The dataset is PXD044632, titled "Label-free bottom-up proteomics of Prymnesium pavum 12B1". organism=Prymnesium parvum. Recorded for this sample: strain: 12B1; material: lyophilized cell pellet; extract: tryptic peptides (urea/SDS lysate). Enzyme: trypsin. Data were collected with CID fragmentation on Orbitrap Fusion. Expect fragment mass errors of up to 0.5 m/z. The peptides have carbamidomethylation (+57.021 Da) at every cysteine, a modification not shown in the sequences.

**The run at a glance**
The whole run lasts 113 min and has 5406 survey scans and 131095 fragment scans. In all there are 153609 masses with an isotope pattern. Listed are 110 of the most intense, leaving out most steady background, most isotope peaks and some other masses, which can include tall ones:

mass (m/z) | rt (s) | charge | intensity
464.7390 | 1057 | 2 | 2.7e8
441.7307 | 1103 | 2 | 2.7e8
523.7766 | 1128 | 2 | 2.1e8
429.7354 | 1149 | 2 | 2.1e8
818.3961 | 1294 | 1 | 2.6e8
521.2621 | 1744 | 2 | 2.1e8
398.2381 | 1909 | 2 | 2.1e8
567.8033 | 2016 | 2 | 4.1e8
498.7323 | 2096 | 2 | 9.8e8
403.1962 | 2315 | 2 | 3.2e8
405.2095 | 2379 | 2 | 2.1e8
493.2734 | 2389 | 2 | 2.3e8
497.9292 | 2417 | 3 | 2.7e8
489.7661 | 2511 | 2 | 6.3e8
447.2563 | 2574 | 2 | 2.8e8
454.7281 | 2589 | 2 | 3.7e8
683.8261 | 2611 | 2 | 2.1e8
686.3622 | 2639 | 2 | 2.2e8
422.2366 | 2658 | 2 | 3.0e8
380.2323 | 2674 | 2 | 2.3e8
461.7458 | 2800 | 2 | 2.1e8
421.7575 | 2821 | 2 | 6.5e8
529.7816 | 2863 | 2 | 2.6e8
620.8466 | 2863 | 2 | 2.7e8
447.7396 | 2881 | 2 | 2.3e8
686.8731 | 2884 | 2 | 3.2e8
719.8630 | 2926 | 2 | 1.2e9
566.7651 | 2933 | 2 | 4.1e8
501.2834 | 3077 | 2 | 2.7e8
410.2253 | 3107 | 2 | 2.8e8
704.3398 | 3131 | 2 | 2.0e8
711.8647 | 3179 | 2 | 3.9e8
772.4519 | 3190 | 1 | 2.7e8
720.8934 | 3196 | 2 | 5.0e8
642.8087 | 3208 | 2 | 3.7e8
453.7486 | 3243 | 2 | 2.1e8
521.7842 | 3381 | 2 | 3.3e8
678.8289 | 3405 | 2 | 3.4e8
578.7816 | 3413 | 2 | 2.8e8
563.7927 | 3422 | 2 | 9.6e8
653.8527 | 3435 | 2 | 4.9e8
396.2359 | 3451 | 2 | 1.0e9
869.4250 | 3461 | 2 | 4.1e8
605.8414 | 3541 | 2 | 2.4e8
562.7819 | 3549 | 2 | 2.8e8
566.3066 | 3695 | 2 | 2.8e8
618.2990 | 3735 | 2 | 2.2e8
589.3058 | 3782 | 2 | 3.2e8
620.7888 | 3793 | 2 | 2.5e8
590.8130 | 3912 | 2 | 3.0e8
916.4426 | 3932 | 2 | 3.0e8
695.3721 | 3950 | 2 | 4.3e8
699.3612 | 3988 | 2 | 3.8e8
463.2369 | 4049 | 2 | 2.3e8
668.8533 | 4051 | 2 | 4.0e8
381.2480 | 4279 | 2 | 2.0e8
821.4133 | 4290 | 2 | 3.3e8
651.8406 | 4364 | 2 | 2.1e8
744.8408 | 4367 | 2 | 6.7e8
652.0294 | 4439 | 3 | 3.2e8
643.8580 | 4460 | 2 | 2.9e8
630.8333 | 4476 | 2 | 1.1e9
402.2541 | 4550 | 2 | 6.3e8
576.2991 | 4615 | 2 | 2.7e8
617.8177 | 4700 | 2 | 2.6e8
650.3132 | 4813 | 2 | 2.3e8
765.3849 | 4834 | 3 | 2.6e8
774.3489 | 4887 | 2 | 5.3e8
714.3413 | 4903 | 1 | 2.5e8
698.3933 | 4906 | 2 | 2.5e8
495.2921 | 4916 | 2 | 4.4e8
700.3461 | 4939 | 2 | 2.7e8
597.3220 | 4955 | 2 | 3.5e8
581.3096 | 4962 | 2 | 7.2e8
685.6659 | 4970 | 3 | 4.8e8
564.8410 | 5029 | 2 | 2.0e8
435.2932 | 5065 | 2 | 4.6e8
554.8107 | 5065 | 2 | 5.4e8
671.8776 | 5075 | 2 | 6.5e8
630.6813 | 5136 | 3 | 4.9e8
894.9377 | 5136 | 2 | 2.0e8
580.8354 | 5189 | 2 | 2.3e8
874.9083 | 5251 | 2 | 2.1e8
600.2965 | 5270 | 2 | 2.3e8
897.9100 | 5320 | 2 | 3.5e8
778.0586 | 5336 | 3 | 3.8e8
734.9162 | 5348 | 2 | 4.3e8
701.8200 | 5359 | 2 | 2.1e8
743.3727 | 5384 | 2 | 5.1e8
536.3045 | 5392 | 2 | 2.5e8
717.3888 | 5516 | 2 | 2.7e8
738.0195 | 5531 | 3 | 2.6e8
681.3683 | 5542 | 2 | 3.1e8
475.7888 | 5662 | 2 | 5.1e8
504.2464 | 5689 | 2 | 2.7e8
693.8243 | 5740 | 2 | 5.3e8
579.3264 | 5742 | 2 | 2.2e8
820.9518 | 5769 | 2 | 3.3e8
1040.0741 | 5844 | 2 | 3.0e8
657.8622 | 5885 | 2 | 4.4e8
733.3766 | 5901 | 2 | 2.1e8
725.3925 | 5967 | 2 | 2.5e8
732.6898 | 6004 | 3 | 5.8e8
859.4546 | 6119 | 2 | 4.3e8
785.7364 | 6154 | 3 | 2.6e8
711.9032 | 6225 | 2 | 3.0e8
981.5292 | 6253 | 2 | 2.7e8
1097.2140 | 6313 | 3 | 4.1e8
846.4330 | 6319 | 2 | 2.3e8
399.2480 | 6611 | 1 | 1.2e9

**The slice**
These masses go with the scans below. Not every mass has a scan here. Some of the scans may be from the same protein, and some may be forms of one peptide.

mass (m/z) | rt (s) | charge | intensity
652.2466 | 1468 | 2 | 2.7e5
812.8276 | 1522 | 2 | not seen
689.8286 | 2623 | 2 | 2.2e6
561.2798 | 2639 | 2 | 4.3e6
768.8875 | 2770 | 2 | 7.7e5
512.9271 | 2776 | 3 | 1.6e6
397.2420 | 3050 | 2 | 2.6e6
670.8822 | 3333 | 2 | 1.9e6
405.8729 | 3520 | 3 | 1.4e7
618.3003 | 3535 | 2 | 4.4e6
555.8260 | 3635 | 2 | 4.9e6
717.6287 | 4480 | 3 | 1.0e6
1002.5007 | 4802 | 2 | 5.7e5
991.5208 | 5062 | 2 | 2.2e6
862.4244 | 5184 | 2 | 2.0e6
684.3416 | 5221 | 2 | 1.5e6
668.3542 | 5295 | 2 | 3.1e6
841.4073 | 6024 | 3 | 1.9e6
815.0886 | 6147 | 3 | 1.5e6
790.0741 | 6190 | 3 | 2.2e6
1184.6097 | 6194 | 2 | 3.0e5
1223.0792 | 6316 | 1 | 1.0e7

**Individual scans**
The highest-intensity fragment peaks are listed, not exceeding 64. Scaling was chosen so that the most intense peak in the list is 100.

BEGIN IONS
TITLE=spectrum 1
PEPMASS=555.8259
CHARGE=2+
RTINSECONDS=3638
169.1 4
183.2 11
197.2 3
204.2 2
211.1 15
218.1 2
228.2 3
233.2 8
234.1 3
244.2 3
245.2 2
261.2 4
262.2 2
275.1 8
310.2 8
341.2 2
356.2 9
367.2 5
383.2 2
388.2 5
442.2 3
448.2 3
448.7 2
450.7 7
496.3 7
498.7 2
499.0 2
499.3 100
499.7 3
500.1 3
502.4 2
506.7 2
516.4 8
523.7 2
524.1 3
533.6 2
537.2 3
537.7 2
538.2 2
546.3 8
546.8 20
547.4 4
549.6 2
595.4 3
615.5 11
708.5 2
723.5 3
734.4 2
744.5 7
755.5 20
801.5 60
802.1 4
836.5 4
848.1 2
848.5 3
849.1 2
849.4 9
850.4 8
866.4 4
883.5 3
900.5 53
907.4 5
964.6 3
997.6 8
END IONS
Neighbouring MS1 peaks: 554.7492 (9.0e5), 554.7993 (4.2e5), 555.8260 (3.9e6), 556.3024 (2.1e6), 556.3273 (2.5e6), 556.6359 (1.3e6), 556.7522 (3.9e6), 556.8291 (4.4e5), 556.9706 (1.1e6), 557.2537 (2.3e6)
Labelled peaks:
y2 +AK	218.1
y3 +G	275.1
y4 +I	388.2
y5 +Q	516.4
y6 +V	615.5
y7 +E	744.5
y8 +G	801.5
y9 +V	900.5
y9(2+)	450.7
y10 +P	997.6
y10(2+)	499.3
b2 +LP	211.1
b3 +V	310.2
b4 +G	367.2
b5 +E	496.3
b6 +V	595.4
b7 +Q	723.5
b8 +I	836.5
b10 +GA	964.6
y9-NH3	883.5
a2	183.2
precursor-H2O(2+)	546.8
Peptide call: LPVGEVQIGAK (0.99)

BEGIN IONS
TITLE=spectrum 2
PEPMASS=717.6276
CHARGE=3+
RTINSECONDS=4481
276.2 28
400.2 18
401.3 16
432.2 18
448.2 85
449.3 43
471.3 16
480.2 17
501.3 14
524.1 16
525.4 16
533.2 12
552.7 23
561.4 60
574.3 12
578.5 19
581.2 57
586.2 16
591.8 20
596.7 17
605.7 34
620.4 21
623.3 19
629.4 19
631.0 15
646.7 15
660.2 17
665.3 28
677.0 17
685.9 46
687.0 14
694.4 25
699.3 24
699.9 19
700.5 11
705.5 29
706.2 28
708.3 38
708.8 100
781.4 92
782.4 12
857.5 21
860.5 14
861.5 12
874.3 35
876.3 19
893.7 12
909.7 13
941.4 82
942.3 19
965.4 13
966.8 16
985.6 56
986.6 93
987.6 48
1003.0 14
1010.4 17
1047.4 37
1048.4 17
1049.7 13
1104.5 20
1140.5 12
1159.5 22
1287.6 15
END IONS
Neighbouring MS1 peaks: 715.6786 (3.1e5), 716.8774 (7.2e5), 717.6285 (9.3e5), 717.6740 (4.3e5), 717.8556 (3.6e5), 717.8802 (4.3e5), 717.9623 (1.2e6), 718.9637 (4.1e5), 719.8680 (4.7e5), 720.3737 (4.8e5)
Labelled peaks:
y4	480.2
y5 +T	581.2
y6 +L	694.4
y7 +S	781.4
y8 +C	941.4
y8(2+)	471.3
y9 +Y	1104.5
y9(2+)	552.7
y16(2+)	966.8
y17(2+) +S	1010.4
b9	1047.4
b9(2+)	524.1
b10(2+) +Y	605.7
b11(2+) +C	685.9
b15(2+)	893.7
b17(2+) +MS	1003.0
b11-H2O(2+)	677.0
y7 M+1	782.4
y8 M+1	942.3
b9 M+1	1048.4
Peptide call: MSVYHADNEYCSLTDMSK (0.99)

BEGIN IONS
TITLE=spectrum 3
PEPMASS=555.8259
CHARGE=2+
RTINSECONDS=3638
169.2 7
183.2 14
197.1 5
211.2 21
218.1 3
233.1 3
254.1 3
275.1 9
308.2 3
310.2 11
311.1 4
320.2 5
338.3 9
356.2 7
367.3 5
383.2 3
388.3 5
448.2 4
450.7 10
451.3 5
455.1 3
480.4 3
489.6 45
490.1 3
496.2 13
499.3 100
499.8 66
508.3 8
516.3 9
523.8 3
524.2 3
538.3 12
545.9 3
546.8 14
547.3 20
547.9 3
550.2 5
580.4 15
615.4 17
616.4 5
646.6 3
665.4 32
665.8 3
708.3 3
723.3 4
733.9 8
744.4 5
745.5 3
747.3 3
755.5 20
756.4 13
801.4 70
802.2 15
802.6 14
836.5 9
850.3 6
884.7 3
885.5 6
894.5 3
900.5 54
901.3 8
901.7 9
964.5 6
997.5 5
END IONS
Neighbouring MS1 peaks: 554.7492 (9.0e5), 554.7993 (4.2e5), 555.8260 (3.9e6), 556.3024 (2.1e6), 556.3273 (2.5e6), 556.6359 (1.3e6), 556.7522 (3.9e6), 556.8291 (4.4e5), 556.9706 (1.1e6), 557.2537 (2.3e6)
Same precursor as scan 1 and at about the same time. Shared peaks include that scan's y5, y6, y7, y8, y9, y9(2+), y10 and y10(2+).
Labelled peaks:
y2 +AK	218.1
y3 +G	275.1
y4 +I	388.3
y5 +Q	516.3
y6 +V	615.4
y6(2+)	308.2
y7 +E	744.4
y8 +G	801.4
y9 +V	900.5
y9(2+)	450.7
y10 +P	997.5
y10(2+)	499.3
b2 +LP	211.2
b3 +V	310.2
b4 +G	367.3
b5 +E	496.2
b7 +VQ	723.3
b8 +I	836.5
b10 +GA	964.5
a2	183.2
precursor-H2O(2+)	546.8
y6 M+1	616.4
y8 M+1	802.2
y9 M+1	901.3
Peptide call: LPVGEVQIGAK (0.99)

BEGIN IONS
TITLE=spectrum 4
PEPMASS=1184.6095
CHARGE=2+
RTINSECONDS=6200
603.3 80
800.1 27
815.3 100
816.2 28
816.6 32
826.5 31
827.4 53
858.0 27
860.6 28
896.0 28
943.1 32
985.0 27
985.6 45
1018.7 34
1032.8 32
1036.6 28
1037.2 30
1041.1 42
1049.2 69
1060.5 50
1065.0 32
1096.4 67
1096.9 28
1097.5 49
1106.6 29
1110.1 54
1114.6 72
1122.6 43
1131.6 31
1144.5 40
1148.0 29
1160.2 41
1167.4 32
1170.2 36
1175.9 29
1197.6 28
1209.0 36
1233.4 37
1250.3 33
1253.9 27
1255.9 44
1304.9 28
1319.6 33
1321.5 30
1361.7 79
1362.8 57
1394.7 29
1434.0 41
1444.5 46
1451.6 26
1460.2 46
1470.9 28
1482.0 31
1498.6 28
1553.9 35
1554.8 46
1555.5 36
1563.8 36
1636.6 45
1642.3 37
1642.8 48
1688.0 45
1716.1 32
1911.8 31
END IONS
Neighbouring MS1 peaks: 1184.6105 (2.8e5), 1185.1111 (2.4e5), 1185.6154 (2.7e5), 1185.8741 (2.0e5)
Labelled peaks:
y5	603.3
y7 +PD	815.3
y9 +GL	985.6
y13	1470.9
b14	1553.9
precursor-H2O(2+)	1175.9
y7 M+1	816.2
Peptide call: VLEEALKDELDQGLPDSEVLR (0.90)

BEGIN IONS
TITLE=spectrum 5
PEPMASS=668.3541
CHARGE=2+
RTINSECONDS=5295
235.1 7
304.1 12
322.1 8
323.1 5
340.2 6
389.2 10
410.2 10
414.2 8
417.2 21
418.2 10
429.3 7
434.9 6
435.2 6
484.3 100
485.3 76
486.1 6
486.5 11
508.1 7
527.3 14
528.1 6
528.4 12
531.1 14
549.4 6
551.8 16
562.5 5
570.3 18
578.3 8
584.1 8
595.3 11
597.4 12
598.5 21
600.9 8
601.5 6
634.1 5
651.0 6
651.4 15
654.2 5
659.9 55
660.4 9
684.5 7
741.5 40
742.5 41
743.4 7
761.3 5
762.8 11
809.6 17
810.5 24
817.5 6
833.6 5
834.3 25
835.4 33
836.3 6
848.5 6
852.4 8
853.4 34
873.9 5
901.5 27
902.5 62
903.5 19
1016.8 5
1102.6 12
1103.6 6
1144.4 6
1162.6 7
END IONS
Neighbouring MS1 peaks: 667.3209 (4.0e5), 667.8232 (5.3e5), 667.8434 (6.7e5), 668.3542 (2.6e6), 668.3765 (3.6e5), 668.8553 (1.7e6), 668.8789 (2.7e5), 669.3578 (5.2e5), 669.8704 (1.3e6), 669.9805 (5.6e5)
Labelled peaks:
y4	484.3
y5 +L	597.4
y6 +S	684.5
y7 +G	741.5
y8 +C	901.5
b2 +AY	235.1
b3 +S	322.1
b4 +I	435.2
b5 +C	595.3
b8 +GSL	852.4
b3-H2O	304.1
b4-H2O	417.2
b5-NH3	578.3
Peptide call: AYSICGSLPLVR (0.99)

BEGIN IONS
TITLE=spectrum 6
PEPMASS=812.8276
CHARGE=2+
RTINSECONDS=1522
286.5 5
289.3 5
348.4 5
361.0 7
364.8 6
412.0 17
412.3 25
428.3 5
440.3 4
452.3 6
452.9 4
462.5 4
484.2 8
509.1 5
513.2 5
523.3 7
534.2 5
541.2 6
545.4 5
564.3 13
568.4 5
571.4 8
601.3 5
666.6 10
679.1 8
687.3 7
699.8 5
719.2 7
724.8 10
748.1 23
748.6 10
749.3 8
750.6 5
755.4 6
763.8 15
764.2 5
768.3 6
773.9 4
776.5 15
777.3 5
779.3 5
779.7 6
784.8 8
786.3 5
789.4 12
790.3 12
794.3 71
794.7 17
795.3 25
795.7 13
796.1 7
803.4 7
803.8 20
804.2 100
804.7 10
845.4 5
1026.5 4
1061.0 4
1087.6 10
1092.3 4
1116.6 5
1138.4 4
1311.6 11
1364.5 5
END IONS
Labelled peaks: no ion series assigned
Peptide call: unknown

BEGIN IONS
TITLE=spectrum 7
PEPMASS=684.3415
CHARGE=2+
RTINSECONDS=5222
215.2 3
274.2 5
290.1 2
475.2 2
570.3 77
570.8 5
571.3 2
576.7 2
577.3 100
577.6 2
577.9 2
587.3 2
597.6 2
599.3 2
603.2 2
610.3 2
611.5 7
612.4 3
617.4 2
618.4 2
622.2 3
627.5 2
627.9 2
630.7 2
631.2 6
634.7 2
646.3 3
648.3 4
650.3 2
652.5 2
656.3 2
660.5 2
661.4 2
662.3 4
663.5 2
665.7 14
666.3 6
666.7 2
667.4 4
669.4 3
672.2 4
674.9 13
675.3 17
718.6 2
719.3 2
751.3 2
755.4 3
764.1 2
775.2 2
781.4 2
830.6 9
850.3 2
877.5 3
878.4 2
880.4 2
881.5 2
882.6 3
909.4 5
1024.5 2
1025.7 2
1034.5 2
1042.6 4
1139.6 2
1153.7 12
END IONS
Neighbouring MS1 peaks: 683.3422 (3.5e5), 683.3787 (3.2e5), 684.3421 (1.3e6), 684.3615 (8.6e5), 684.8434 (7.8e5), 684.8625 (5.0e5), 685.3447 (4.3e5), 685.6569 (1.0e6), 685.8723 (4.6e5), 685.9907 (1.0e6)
Labelled peaks:
y2 +VR	274.2
y5 +VED	617.4
y7 +YE	909.4
y9 +PF	1153.7
y9(2+)	577.3
b2 +LT	215.2
b5 +PFY	622.2
b6 +E	751.3
b7 +V	850.3
y5-H2O	599.3
precursor-H2O(2+)	675.3
Peptide call: LTPFYEVEDVR (0.99)

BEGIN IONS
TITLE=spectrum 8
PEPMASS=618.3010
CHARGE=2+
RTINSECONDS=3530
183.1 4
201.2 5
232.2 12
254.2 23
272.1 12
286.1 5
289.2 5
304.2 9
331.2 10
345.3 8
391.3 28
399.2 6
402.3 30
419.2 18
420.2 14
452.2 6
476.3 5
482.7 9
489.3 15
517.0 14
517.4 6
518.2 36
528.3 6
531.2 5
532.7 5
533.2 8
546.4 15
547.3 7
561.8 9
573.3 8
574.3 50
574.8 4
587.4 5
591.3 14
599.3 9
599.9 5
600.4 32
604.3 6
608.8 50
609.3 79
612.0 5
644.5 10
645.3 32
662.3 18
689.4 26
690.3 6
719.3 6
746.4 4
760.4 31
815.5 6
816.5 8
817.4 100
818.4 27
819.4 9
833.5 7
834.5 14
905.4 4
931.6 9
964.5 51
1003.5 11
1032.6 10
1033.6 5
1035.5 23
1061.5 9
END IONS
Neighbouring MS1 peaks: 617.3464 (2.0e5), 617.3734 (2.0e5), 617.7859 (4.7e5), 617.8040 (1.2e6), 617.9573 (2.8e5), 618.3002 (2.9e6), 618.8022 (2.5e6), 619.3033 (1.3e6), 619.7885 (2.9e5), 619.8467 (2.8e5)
Labelled peaks:
y3 +GVR	331.2
y4 +A	402.3
y5 +D	517.4
y6 +G	574.3
y7 +A	645.3
y8 +D	760.4
y9 +G	817.4
y10 +F	964.5
y10(2+)	482.7
y11 +A	1035.5
y11(2+)	518.2
y12(2+) +S	561.8
b2 +LS	201.2
b3 +A	272.1
b4 +F	419.2
b5 +G	476.3
b6 +D	591.3
b7 +A	662.3
b8 +G	719.3
b9 +D	834.5
b10 +A	905.4
b12 +GV	1061.5
b2-H2O	183.1
b3-H2O	254.2
b6-H2O	573.3
b9-H2O	816.5
a4	391.3
precursor-H2O(2+)	609.3
y9 M+1	818.4
Peptide call: LSAFGDAGDAGVR (0.99)

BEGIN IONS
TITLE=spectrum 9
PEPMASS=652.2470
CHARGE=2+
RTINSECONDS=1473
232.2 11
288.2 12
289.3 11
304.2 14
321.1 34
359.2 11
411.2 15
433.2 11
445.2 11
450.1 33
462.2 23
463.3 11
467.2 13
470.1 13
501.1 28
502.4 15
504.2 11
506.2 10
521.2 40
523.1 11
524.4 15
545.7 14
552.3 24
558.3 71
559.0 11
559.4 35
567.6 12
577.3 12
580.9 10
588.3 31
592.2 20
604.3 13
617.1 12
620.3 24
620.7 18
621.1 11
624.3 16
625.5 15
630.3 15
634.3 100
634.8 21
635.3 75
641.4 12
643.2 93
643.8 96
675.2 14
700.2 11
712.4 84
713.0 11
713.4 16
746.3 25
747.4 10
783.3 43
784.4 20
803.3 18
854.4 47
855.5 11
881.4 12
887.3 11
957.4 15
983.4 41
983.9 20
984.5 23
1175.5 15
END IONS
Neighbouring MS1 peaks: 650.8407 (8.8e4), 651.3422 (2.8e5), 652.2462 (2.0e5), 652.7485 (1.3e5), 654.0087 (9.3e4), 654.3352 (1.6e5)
Labelled peaks:
y4	462.2
y6 +SY	712.4
y7 +A	783.3
y8 +A	854.4
y9 +E	983.4
b2 +CC	321.1
b3 +E	450.1
b4 +A	521.2
b5 +A	592.2
b8 +SYD	957.4
y4-NH3	445.2
precursor-H2O(2+)	643.2
y7 M+1	784.4
y8 M+1	855.5
Peptide call: CCEAASYDEAK (0.99)

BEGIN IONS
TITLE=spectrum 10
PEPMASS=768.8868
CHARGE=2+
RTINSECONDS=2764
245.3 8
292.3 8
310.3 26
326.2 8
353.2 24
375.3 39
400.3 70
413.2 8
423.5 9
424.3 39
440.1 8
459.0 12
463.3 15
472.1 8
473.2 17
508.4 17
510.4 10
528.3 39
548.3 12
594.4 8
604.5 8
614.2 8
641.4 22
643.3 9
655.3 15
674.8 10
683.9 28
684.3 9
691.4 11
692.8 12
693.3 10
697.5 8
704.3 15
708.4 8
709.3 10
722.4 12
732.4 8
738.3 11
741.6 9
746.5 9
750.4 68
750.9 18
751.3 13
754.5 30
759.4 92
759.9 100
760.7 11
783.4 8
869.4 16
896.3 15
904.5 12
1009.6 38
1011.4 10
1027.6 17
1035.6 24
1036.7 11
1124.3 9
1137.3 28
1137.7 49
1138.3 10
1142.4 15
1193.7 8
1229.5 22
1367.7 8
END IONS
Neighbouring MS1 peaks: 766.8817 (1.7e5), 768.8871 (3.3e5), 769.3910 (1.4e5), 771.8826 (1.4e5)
Labelled peaks:
y3 +PQR	400.3
y4 +Q	528.3
y5 +L	641.4
y6 +L	754.5
y7 +D	869.4
y9 +SA	1027.6
y10 +D	1142.4
y11 +S	1229.5
y12(2+) +H	683.9
b8	783.4
b9 +L	896.3
b10 +L	1009.6
b11 +Q	1137.7
b5 or y4-H2O	510.4
precursor-H2O(2+)	759.9
Peptide call: LGHSDSADLLQPQR (0.99)

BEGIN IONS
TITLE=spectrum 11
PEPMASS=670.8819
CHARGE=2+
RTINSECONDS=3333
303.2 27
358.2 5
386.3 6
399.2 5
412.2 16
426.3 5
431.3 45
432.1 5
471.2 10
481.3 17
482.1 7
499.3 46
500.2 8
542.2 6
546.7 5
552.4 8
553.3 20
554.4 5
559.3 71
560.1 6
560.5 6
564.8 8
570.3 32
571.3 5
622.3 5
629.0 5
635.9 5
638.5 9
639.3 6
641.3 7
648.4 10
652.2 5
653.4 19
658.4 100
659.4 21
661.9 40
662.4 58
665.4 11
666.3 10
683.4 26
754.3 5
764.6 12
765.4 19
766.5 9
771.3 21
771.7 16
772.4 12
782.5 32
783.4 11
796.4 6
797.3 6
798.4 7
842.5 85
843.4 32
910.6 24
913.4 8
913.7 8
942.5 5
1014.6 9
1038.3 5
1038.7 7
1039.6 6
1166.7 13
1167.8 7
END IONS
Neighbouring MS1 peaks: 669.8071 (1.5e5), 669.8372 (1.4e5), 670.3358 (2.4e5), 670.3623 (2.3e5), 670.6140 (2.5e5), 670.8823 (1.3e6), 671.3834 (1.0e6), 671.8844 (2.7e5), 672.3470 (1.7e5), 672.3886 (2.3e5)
Labelled peaks:
y2 +QR	303.2
y3 +Q	431.3
y4 +Q	559.3
y5 +V	658.4
y6 +I	771.3
y6(2+)	386.3
y7 +A	842.5
y8 +A	913.4
y9 +T	1014.6
y10(2+) +N	564.8
b5	499.3
b6 +A	570.3
b7 +I	683.4
b8 +V	782.5
b9 +Q	910.6
b10 +Q	1038.7
b11 +Q	1166.7
y5-NH3	641.3
b5-H2O	481.3
b6-NH3	553.3
b7-H2O	665.4
b8-NH3	765.4
a5	471.2
precursor-H2O(2+)	661.9
y3 M+1	432.1
b5-H2O M+1	482.1
b5 M+1	500.2
b6-NH3 M+1	554.4
y4 M+1	560.1
b6 M+1	571.3
y5 M+1	659.4
b8-NH3 M+1	766.5
b8 M+1	783.4
y7 M+1	843.4
b11 M+1	1167.8
Peptide call: VLNTAAIVQQQR (0.99)

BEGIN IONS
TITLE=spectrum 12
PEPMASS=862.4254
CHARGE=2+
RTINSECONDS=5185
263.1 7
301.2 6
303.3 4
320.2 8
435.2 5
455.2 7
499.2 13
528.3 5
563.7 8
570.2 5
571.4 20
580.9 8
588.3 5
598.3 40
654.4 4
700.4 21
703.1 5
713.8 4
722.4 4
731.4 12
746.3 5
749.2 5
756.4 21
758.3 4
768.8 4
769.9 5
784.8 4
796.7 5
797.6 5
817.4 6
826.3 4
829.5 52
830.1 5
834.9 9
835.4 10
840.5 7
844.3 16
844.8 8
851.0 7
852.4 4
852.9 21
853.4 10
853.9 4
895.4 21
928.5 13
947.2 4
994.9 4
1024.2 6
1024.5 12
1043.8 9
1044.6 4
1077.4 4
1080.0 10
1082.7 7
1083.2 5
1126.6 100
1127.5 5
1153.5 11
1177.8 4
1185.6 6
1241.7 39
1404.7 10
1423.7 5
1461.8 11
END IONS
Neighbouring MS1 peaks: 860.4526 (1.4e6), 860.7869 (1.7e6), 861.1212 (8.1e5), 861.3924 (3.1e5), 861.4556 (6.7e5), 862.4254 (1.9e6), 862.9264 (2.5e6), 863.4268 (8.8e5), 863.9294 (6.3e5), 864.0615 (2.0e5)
Labelled peaks:
y5	571.4
y6 +E	700.4
y7 +E	829.5
y8 +V	928.5
y10 +PT	1126.6
y11 +D	1241.7
y12 +Y	1404.7
y12(2+)	703.1
y13 +G	1461.8
y13(2+)	731.4
b2 +VY	263.1
b3 +G	320.2
b5 +YD	598.3
b8 +PTV	895.4
b9 +E	1024.5
b10 +E	1153.5
a4	455.2
a5	570.2
precursor-H2O(2+)	853.4
y10 M+1	1127.5
Peptide call: VYGYDPTVEEPSVLR (0.99)

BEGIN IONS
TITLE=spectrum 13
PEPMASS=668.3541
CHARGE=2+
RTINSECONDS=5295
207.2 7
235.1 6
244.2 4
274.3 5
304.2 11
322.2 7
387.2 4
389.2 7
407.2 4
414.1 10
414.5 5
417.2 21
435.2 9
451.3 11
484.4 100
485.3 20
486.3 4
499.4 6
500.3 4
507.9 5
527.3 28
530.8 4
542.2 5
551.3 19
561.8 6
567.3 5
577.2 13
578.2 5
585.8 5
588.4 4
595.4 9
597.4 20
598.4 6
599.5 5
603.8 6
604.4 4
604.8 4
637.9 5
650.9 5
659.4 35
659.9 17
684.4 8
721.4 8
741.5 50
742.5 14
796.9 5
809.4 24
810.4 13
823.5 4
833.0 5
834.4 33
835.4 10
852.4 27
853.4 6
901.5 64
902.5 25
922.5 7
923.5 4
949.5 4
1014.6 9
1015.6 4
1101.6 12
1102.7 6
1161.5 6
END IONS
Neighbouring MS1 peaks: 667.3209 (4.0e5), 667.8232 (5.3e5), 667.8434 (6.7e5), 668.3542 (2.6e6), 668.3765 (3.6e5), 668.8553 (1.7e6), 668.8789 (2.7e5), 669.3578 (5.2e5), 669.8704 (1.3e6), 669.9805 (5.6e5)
Same precursor as scan 5 and at about the same time. Shared peaks include scan 5's b4, b5, b8, y4, y5, y6, y7 and y8.
Labelled peaks:
y2 +VR	274.3
y3 +L	387.2
y4 +P	484.4
y5 +L	597.4
y6 +S	684.4
y7 +G	741.5
y8 +C	901.5
y8(2+)	451.3
y9 +I	1014.6
y9(2+)	507.9
y10 +S	1101.6
y10(2+)	551.3
b2 +AY	235.1
b3 +S	322.2
b4 +I	435.2
b5 +C	595.4
b8 +GSL	852.4
b9 +P	949.5
b11 +LV	1161.5
b3-H2O	304.2
b4-H2O	417.2
b5-H2O	577.2
b7-H2O	721.4
b8-H2O	834.4
a2	207.2
a4	407.2
a5	567.3
precursor-H2O(2+)	659.4
y4 M+1	485.3
b5-H2O M+1	578.2
y5 M+1	598.4
y7 M+1	742.5
b8-H2O M+1	835.4
b8 M+1	853.4
y8 M+1	902.5
y9 M+1	1015.6
y10 M+1	1102.7
Peptide call: AYSICGSLPLVR (0.99)

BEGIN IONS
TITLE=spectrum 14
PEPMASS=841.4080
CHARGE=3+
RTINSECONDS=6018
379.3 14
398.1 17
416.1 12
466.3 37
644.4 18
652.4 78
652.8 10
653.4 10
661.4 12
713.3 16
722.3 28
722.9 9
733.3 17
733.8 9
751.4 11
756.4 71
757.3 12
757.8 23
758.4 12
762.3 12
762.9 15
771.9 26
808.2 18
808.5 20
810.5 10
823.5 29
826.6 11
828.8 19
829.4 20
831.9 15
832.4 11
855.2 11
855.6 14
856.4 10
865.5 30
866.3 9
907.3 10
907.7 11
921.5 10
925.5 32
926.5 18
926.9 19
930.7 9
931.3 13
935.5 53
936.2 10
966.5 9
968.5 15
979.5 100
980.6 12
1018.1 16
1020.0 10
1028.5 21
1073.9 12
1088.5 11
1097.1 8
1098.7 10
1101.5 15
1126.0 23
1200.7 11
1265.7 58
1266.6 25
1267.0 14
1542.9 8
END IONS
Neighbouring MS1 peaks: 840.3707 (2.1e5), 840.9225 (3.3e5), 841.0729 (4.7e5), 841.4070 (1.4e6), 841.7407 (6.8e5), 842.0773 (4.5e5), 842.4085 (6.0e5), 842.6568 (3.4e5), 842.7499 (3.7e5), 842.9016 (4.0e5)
Labelled peaks:
y3 +FGR	379.3
y4 +S	466.3
y5 +W	652.4
y6 +V	751.4
y7 +G	808.5
y8 +G	865.5
y9 +N	979.5
y12(2+) +QDV	661.4
y19(2+)	1018.1
y21(2+) +SA	1097.1
b5	416.1
b12	1101.5
b13 +V	1200.7
b15(2+) +QD	722.3
b16(2+) +V	771.9
b17(2+) +N	828.8
b20(2+) +GGV	935.5
b21(2+) +W	1028.5
b15-H2O(2+)	713.3
b16-H2O(2+)	762.9
y8 M+1	866.3
y9 M+1	980.6
Peptide call: AASVSAGGYHSIVQDVNGGVWSFGR at M+1 (0.99)

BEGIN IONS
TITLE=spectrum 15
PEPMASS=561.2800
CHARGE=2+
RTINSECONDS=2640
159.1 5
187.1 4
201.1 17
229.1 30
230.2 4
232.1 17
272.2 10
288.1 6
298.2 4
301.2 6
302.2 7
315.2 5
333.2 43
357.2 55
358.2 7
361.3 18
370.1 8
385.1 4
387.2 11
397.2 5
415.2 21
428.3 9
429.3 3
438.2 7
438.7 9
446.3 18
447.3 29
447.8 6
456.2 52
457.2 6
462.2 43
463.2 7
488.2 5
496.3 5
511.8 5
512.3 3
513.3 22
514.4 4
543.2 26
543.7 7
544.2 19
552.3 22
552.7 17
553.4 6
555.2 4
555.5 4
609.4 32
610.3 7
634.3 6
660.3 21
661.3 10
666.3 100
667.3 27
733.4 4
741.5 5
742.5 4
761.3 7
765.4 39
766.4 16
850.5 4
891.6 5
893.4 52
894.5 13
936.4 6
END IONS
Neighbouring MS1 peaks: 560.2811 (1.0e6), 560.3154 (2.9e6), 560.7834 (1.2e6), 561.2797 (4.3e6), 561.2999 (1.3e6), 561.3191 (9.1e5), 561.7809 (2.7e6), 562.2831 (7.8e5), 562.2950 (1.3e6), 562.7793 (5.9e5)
Labelled peaks:
y2 +GR	232.1
y3 +E	361.3
y4 +T	462.2
y5 +F	609.4
y6 +G	666.3
y7 +V	765.4
y8 +Q	893.4
y8(2+)	447.3
y9(2+) +E	511.8
b2 +VE	229.1
b3 +Q	357.2
b4 +V	456.2
b5 +G	513.3
b6 +F	660.3
b7 +T	761.3
b5-NH3	496.3
a2	201.1
a4	428.3
a7	733.4
precursor-H2O(2+)	552.3
b3 M+1	358.2
b4 M+1	457.2
y4 M+1	463.2
b5 M+1	514.4
y5 M+1	610.3
b6 M+1	661.3
y6 M+1	667.3
y7 M+1	766.4
y8 M+1	894.5
Peptide call: VEQVGFTEGR (0.99)

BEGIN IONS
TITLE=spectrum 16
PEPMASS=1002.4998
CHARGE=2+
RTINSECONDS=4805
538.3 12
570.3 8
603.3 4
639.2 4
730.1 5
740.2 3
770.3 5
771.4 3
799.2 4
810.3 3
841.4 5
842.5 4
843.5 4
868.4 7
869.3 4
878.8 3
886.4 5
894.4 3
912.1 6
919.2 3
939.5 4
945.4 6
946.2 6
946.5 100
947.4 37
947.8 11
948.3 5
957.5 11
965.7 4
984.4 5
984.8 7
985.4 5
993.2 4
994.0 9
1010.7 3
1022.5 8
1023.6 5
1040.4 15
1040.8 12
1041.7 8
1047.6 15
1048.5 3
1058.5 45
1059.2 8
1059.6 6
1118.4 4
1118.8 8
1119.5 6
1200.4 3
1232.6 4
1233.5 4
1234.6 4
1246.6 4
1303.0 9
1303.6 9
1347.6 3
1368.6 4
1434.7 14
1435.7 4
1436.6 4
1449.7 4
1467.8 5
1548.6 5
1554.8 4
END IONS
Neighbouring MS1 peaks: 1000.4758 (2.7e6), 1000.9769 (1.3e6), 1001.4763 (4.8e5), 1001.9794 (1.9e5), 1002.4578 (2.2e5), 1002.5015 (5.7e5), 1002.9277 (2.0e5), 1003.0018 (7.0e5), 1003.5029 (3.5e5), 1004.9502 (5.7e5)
Labelled peaks:
y4	538.3
y8	946.5
y9 +T	1047.6
y12 +TQA	1347.6
y13 +S	1434.7
b5	570.3
b8 +STQ	886.4
b9 +A	957.5
b10 +T	1058.5
b8-H2O	868.4
b9-H2O	939.5
b10-H2O	1040.4
b14-NH3	1449.7
b8-H2O M+1	869.3
y8 M+1	947.4
y9 M+1	1048.5
y13 M+1	1435.7
Peptide call: AQEQLSTQATPPTISFER (0.90)

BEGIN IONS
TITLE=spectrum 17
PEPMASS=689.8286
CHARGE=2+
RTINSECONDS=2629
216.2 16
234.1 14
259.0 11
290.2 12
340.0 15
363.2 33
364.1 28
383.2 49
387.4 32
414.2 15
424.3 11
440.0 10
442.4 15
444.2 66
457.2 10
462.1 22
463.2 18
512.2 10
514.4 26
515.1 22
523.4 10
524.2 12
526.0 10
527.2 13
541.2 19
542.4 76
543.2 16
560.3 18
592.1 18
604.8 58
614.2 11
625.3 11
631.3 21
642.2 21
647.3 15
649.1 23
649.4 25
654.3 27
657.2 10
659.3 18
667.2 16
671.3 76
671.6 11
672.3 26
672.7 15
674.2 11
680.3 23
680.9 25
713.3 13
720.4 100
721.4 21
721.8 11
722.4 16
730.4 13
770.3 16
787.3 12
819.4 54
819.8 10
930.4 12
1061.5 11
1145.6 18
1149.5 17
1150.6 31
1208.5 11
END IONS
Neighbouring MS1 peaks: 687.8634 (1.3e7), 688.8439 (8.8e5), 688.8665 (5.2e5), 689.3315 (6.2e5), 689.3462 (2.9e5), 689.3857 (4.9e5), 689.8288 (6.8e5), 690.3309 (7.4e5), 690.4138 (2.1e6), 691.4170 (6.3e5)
Labelled peaks:
y2 +SK	234.1
y3 +E	363.2
y6 +GGD	592.1
y7 +G	649.4
y8 +A	720.4
y9 +V	819.4
y11 +NQ	1061.5
y12 +F	1208.5
y12(2+)	604.8
y13(2+) +V	654.3
b5	560.3
b6 +V	659.3
b7 +A	730.4
b8 +G	787.3
b12	1145.6
y2-H2O	216.2
b4-H2O	414.2
b5-H2O	542.4
b6-NH3	642.2
b7-NH3	713.3
b8-NH3	770.3
a3	290.2
a6 or y7-H2O	631.3
precursor-H2O(2+)	680.9
y8 M+1	721.4
Peptide call: AVFNQVAGGGDESK (0.99)

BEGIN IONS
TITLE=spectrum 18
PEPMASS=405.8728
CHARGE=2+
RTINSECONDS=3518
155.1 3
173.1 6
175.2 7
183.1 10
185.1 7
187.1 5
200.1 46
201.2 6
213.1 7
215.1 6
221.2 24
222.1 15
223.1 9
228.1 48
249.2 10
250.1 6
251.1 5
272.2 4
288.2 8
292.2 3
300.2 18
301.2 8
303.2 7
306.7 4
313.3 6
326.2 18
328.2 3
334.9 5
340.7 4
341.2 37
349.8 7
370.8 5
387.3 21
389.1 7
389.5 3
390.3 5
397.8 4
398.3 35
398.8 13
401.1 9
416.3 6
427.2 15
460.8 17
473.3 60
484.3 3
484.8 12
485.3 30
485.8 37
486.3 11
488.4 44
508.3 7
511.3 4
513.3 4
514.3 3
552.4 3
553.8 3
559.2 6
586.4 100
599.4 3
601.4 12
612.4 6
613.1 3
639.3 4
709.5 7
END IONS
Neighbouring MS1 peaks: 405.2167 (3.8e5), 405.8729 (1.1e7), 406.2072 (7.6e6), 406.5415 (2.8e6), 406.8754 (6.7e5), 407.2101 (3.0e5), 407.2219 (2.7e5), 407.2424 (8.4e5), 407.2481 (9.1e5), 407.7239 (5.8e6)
Labelled peaks: no ion series assigned
Peptide call: no reliable match

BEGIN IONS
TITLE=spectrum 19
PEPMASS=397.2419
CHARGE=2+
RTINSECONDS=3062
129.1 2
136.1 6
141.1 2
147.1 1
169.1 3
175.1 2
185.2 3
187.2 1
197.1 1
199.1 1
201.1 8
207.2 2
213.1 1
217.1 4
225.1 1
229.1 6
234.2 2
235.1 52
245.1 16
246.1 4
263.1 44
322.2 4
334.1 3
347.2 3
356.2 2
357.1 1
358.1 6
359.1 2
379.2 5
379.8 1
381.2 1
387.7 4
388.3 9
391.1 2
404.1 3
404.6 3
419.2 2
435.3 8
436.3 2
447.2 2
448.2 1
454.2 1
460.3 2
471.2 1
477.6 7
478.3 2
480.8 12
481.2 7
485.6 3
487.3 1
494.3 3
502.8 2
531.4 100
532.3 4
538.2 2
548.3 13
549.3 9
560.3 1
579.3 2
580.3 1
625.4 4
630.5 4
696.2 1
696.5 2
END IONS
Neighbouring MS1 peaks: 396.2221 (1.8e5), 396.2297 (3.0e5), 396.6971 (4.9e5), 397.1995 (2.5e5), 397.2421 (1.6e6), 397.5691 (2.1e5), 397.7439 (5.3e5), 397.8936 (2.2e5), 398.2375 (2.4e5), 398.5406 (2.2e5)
Labelled peaks:
y2 +SK	234.2
y3 +L	347.2
y4 +L	460.3
y5 +A	531.4
y6 +V	630.5
b2 +YV	263.1
b3 +A	334.1
y2-NH3	217.1
b2-H2O	245.1
a2	235.1
precursor-H2O(2+)	388.3
y5 M+1	532.3
Peptide call: YVALLSK (0.99)

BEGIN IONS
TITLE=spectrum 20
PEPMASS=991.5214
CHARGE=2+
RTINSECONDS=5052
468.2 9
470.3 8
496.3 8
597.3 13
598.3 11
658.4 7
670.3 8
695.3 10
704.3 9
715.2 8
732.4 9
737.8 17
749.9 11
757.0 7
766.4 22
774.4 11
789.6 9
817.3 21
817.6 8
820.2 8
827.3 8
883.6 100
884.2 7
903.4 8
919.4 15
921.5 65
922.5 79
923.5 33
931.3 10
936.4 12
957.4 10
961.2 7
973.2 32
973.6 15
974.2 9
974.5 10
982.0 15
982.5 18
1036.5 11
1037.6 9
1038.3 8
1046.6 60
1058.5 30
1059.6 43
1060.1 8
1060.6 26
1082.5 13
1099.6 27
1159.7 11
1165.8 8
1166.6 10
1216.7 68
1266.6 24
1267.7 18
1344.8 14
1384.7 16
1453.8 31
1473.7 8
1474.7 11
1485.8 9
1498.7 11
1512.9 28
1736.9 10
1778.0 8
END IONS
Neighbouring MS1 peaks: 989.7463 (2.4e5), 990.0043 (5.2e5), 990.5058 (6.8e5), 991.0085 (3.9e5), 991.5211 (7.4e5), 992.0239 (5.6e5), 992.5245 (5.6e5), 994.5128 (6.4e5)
Labelled peaks:
y6	658.4
y8 +PQ	883.6
y9 +Y	1046.6
y10 +L	1159.7
y11 +G	1216.7
y12 +Q	1344.8
y14 +PA	1512.9
y14(2+)	757.0
b4	470.3
b7 +PAQ	766.4
b9 +GL	936.4
b10 +Y	1099.6
b13 +PQE	1453.8
b16 +ALV	1736.9
b10-NH3	1082.5
precursor-H2O(2+)	982.5
Peptide call: LQNNPAQGLYPQEALVAR (0.99)

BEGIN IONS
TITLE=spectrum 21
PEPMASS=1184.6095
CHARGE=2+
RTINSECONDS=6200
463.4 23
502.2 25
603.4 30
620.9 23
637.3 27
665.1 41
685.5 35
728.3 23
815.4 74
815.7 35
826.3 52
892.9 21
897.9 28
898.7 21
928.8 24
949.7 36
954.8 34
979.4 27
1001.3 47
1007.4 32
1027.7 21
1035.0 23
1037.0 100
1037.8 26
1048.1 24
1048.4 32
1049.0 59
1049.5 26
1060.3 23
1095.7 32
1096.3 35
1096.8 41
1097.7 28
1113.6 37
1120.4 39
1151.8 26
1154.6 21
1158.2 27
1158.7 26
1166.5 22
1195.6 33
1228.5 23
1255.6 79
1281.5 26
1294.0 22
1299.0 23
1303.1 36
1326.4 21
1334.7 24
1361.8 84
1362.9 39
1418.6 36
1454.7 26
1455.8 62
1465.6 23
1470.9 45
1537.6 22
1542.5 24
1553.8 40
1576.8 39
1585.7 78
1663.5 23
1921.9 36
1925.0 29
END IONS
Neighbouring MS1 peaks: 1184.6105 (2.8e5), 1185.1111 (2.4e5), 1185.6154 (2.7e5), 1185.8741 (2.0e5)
The same precursor as scan 4 and at about the same time. Recurring here: scan 4's b14, y5, y7 and y13.
Labelled peaks:
y5	603.4
y7 +PD	815.4
y10 +QGL	1113.6
y11 +D	1228.5
y13 +EL	1470.9
y14 +D	1585.7
y17(2+) +ALK	949.7
b9	1027.7
b11 +LD	1255.6
b14 +QGL	1553.8
b6-H2O	637.3
Peptide call: VLEEALKDELDQGLPDSEVLR (0.99)

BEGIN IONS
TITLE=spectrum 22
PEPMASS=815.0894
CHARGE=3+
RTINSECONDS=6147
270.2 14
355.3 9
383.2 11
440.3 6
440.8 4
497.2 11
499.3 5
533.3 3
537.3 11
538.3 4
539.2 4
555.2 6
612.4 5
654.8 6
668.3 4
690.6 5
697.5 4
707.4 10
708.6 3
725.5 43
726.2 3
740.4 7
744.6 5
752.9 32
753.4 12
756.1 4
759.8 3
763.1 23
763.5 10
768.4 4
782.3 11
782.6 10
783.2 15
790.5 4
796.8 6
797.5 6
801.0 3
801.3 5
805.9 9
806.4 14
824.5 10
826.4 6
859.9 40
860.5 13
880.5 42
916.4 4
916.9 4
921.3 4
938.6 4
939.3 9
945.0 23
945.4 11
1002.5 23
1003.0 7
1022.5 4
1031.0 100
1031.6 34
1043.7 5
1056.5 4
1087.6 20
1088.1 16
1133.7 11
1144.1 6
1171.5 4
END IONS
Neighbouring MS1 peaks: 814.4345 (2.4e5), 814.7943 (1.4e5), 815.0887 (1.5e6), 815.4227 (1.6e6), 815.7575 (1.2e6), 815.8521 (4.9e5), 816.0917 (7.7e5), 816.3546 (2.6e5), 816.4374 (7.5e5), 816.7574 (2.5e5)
Labelled peaks:
y5	533.3
y8 +PSY	880.5
y8(2+)	440.8
y9 +Y	1043.7
y10 +Q	1171.5
y11(2+) +H	654.8
y13(2+) +PV	752.9
y15(2+) +VD	859.9
y16(2+) +L	916.4
y17(2+) +G	945.0
y18(2+) +D	1002.5
y19(2+) +G	1031.0
y20(2+) +I	1087.6
y21(2+) +L	1144.1
y21(3+)	763.1
b3 +GVL	270.2
b4 +I	383.2
b5 +G	440.3
b6 +D	555.2
b7 +G	612.4
b9 +LV	824.5
b15(2+)	782.3
b6-H2O	537.3
b8-H2O	707.4
b9-H2O	806.4
a4	355.3
b8 or y20(3+)	725.5
b6-H2O M+1	538.3
b8-H2O M+1	708.6
Peptide call: GVLIGDGLVDPVHQYPSYPAFAK (0.99)

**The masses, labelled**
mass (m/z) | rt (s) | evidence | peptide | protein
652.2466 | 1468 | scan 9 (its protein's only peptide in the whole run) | CCEAASYDEAK | Protein tyrosine phosphatase type IVA 3 (A0AB34IXL7) (rests on one peptide)
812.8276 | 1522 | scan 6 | unknown | -
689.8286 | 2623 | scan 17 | AVFNQVAGGGDESK | cGMP-dependent protein kinase (A0AB34JJR3)
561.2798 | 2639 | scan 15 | VEQVGFTEGR | Peptidase M20 dimerisation domain-containing protein (A0AB34J9Q2)
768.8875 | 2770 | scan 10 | LGHSDSADLLQPQR | RCC1-like domain-containing protein (A0AB34K6C9)
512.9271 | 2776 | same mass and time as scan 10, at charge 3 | LGHSDSADLLQPQR | RCC1-like domain-containing protein (A0AB34K6C9)
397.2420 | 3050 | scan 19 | YVALLSK | Peptidase M20 dimerisation domain-containing protein (A0AB34J9Q2)
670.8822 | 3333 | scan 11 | VLNTAAIVQQQR | cGMP-dependent protein kinase (A0AB34JJR3)
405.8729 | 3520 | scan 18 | unknown | -
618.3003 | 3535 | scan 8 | LSAFGDAGDAGVR | RCC1-like domain-containing protein (A0AB34K6C9)
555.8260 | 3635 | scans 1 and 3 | LPVGEVQIGAK | RCC1-like domain-containing protein (A0AB34K6C9)
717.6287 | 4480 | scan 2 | MSVYHADNEYCSLTDMSK | Peptidase M20 dimerisation domain-containing protein (A0AB34J9Q2)
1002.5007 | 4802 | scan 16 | AQEQLSTQATPPTISFER | cGMP-dependent protein kinase (A0AB34JJR3)
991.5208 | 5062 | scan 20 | LQNNPAQGLYPQEALVAR | Peptidase M20 dimerisation domain-containing protein (A0AB34J9Q2)
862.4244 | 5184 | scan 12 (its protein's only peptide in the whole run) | VYGYDPTVEEPSVLR | Ankyrin repeat domain-containing protein (A0AB34JUT9) (rests on one peptide)
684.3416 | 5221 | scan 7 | LTPFYEVEDVR | Peptidase M20 dimerisation domain-containing protein (A0AB34J9Q2)
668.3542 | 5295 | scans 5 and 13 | AYSICGSLPLVR | Peptidase M20 dimerisation domain-containing protein (A0AB34J9Q2)
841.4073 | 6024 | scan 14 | AASVSAGGYHSIVQDVNGGVWSFGR at M+1 | RCC1-like domain-containing protein (A0AB34K6C9)
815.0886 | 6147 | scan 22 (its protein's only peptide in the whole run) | GVLIGDGLVDPVHQYPSYPAFAK | Carboxypeptidase (A0AB34JS41) (rests on one peptide)
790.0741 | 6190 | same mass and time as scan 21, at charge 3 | VLEEALKDELDQGLPDSEVLR | Ubiquitin-like domain-containing protein (A0AB34J318)
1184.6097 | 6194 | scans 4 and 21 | VLEEALKDELDQGLPDSEVLR | Ubiquitin-like domain-containing protein (A0AB34J318)
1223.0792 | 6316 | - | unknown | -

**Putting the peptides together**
- Scans 1, 3, 8, 10 and 14: 4 peptides of RCC1-like domain-containing protein (AB1Y20_010152, A0AB34K6C9). These scans cover residues 169-206, 212-225 and 330-340 of its 409 residues.
- Scans 2, 5, 7, 13, 15, 19 and 20: 6 peptides of Peptidase M20 dimerisation domain-containing protein (AB1Y20_004165, A0AB34J9Q2). These scans cover residues 11-17, 25-42, 62-71, 289-299, 371-382 and 399-416 of its 431 residues.
- Scans 11, 16 and 17: 3 peptides of cGMP-dependent protein kinase (AB1Y20_022559, A0AB34JJR3). These scans cover residues 511-528, 617-630 and 650-661 of its 1081 residues.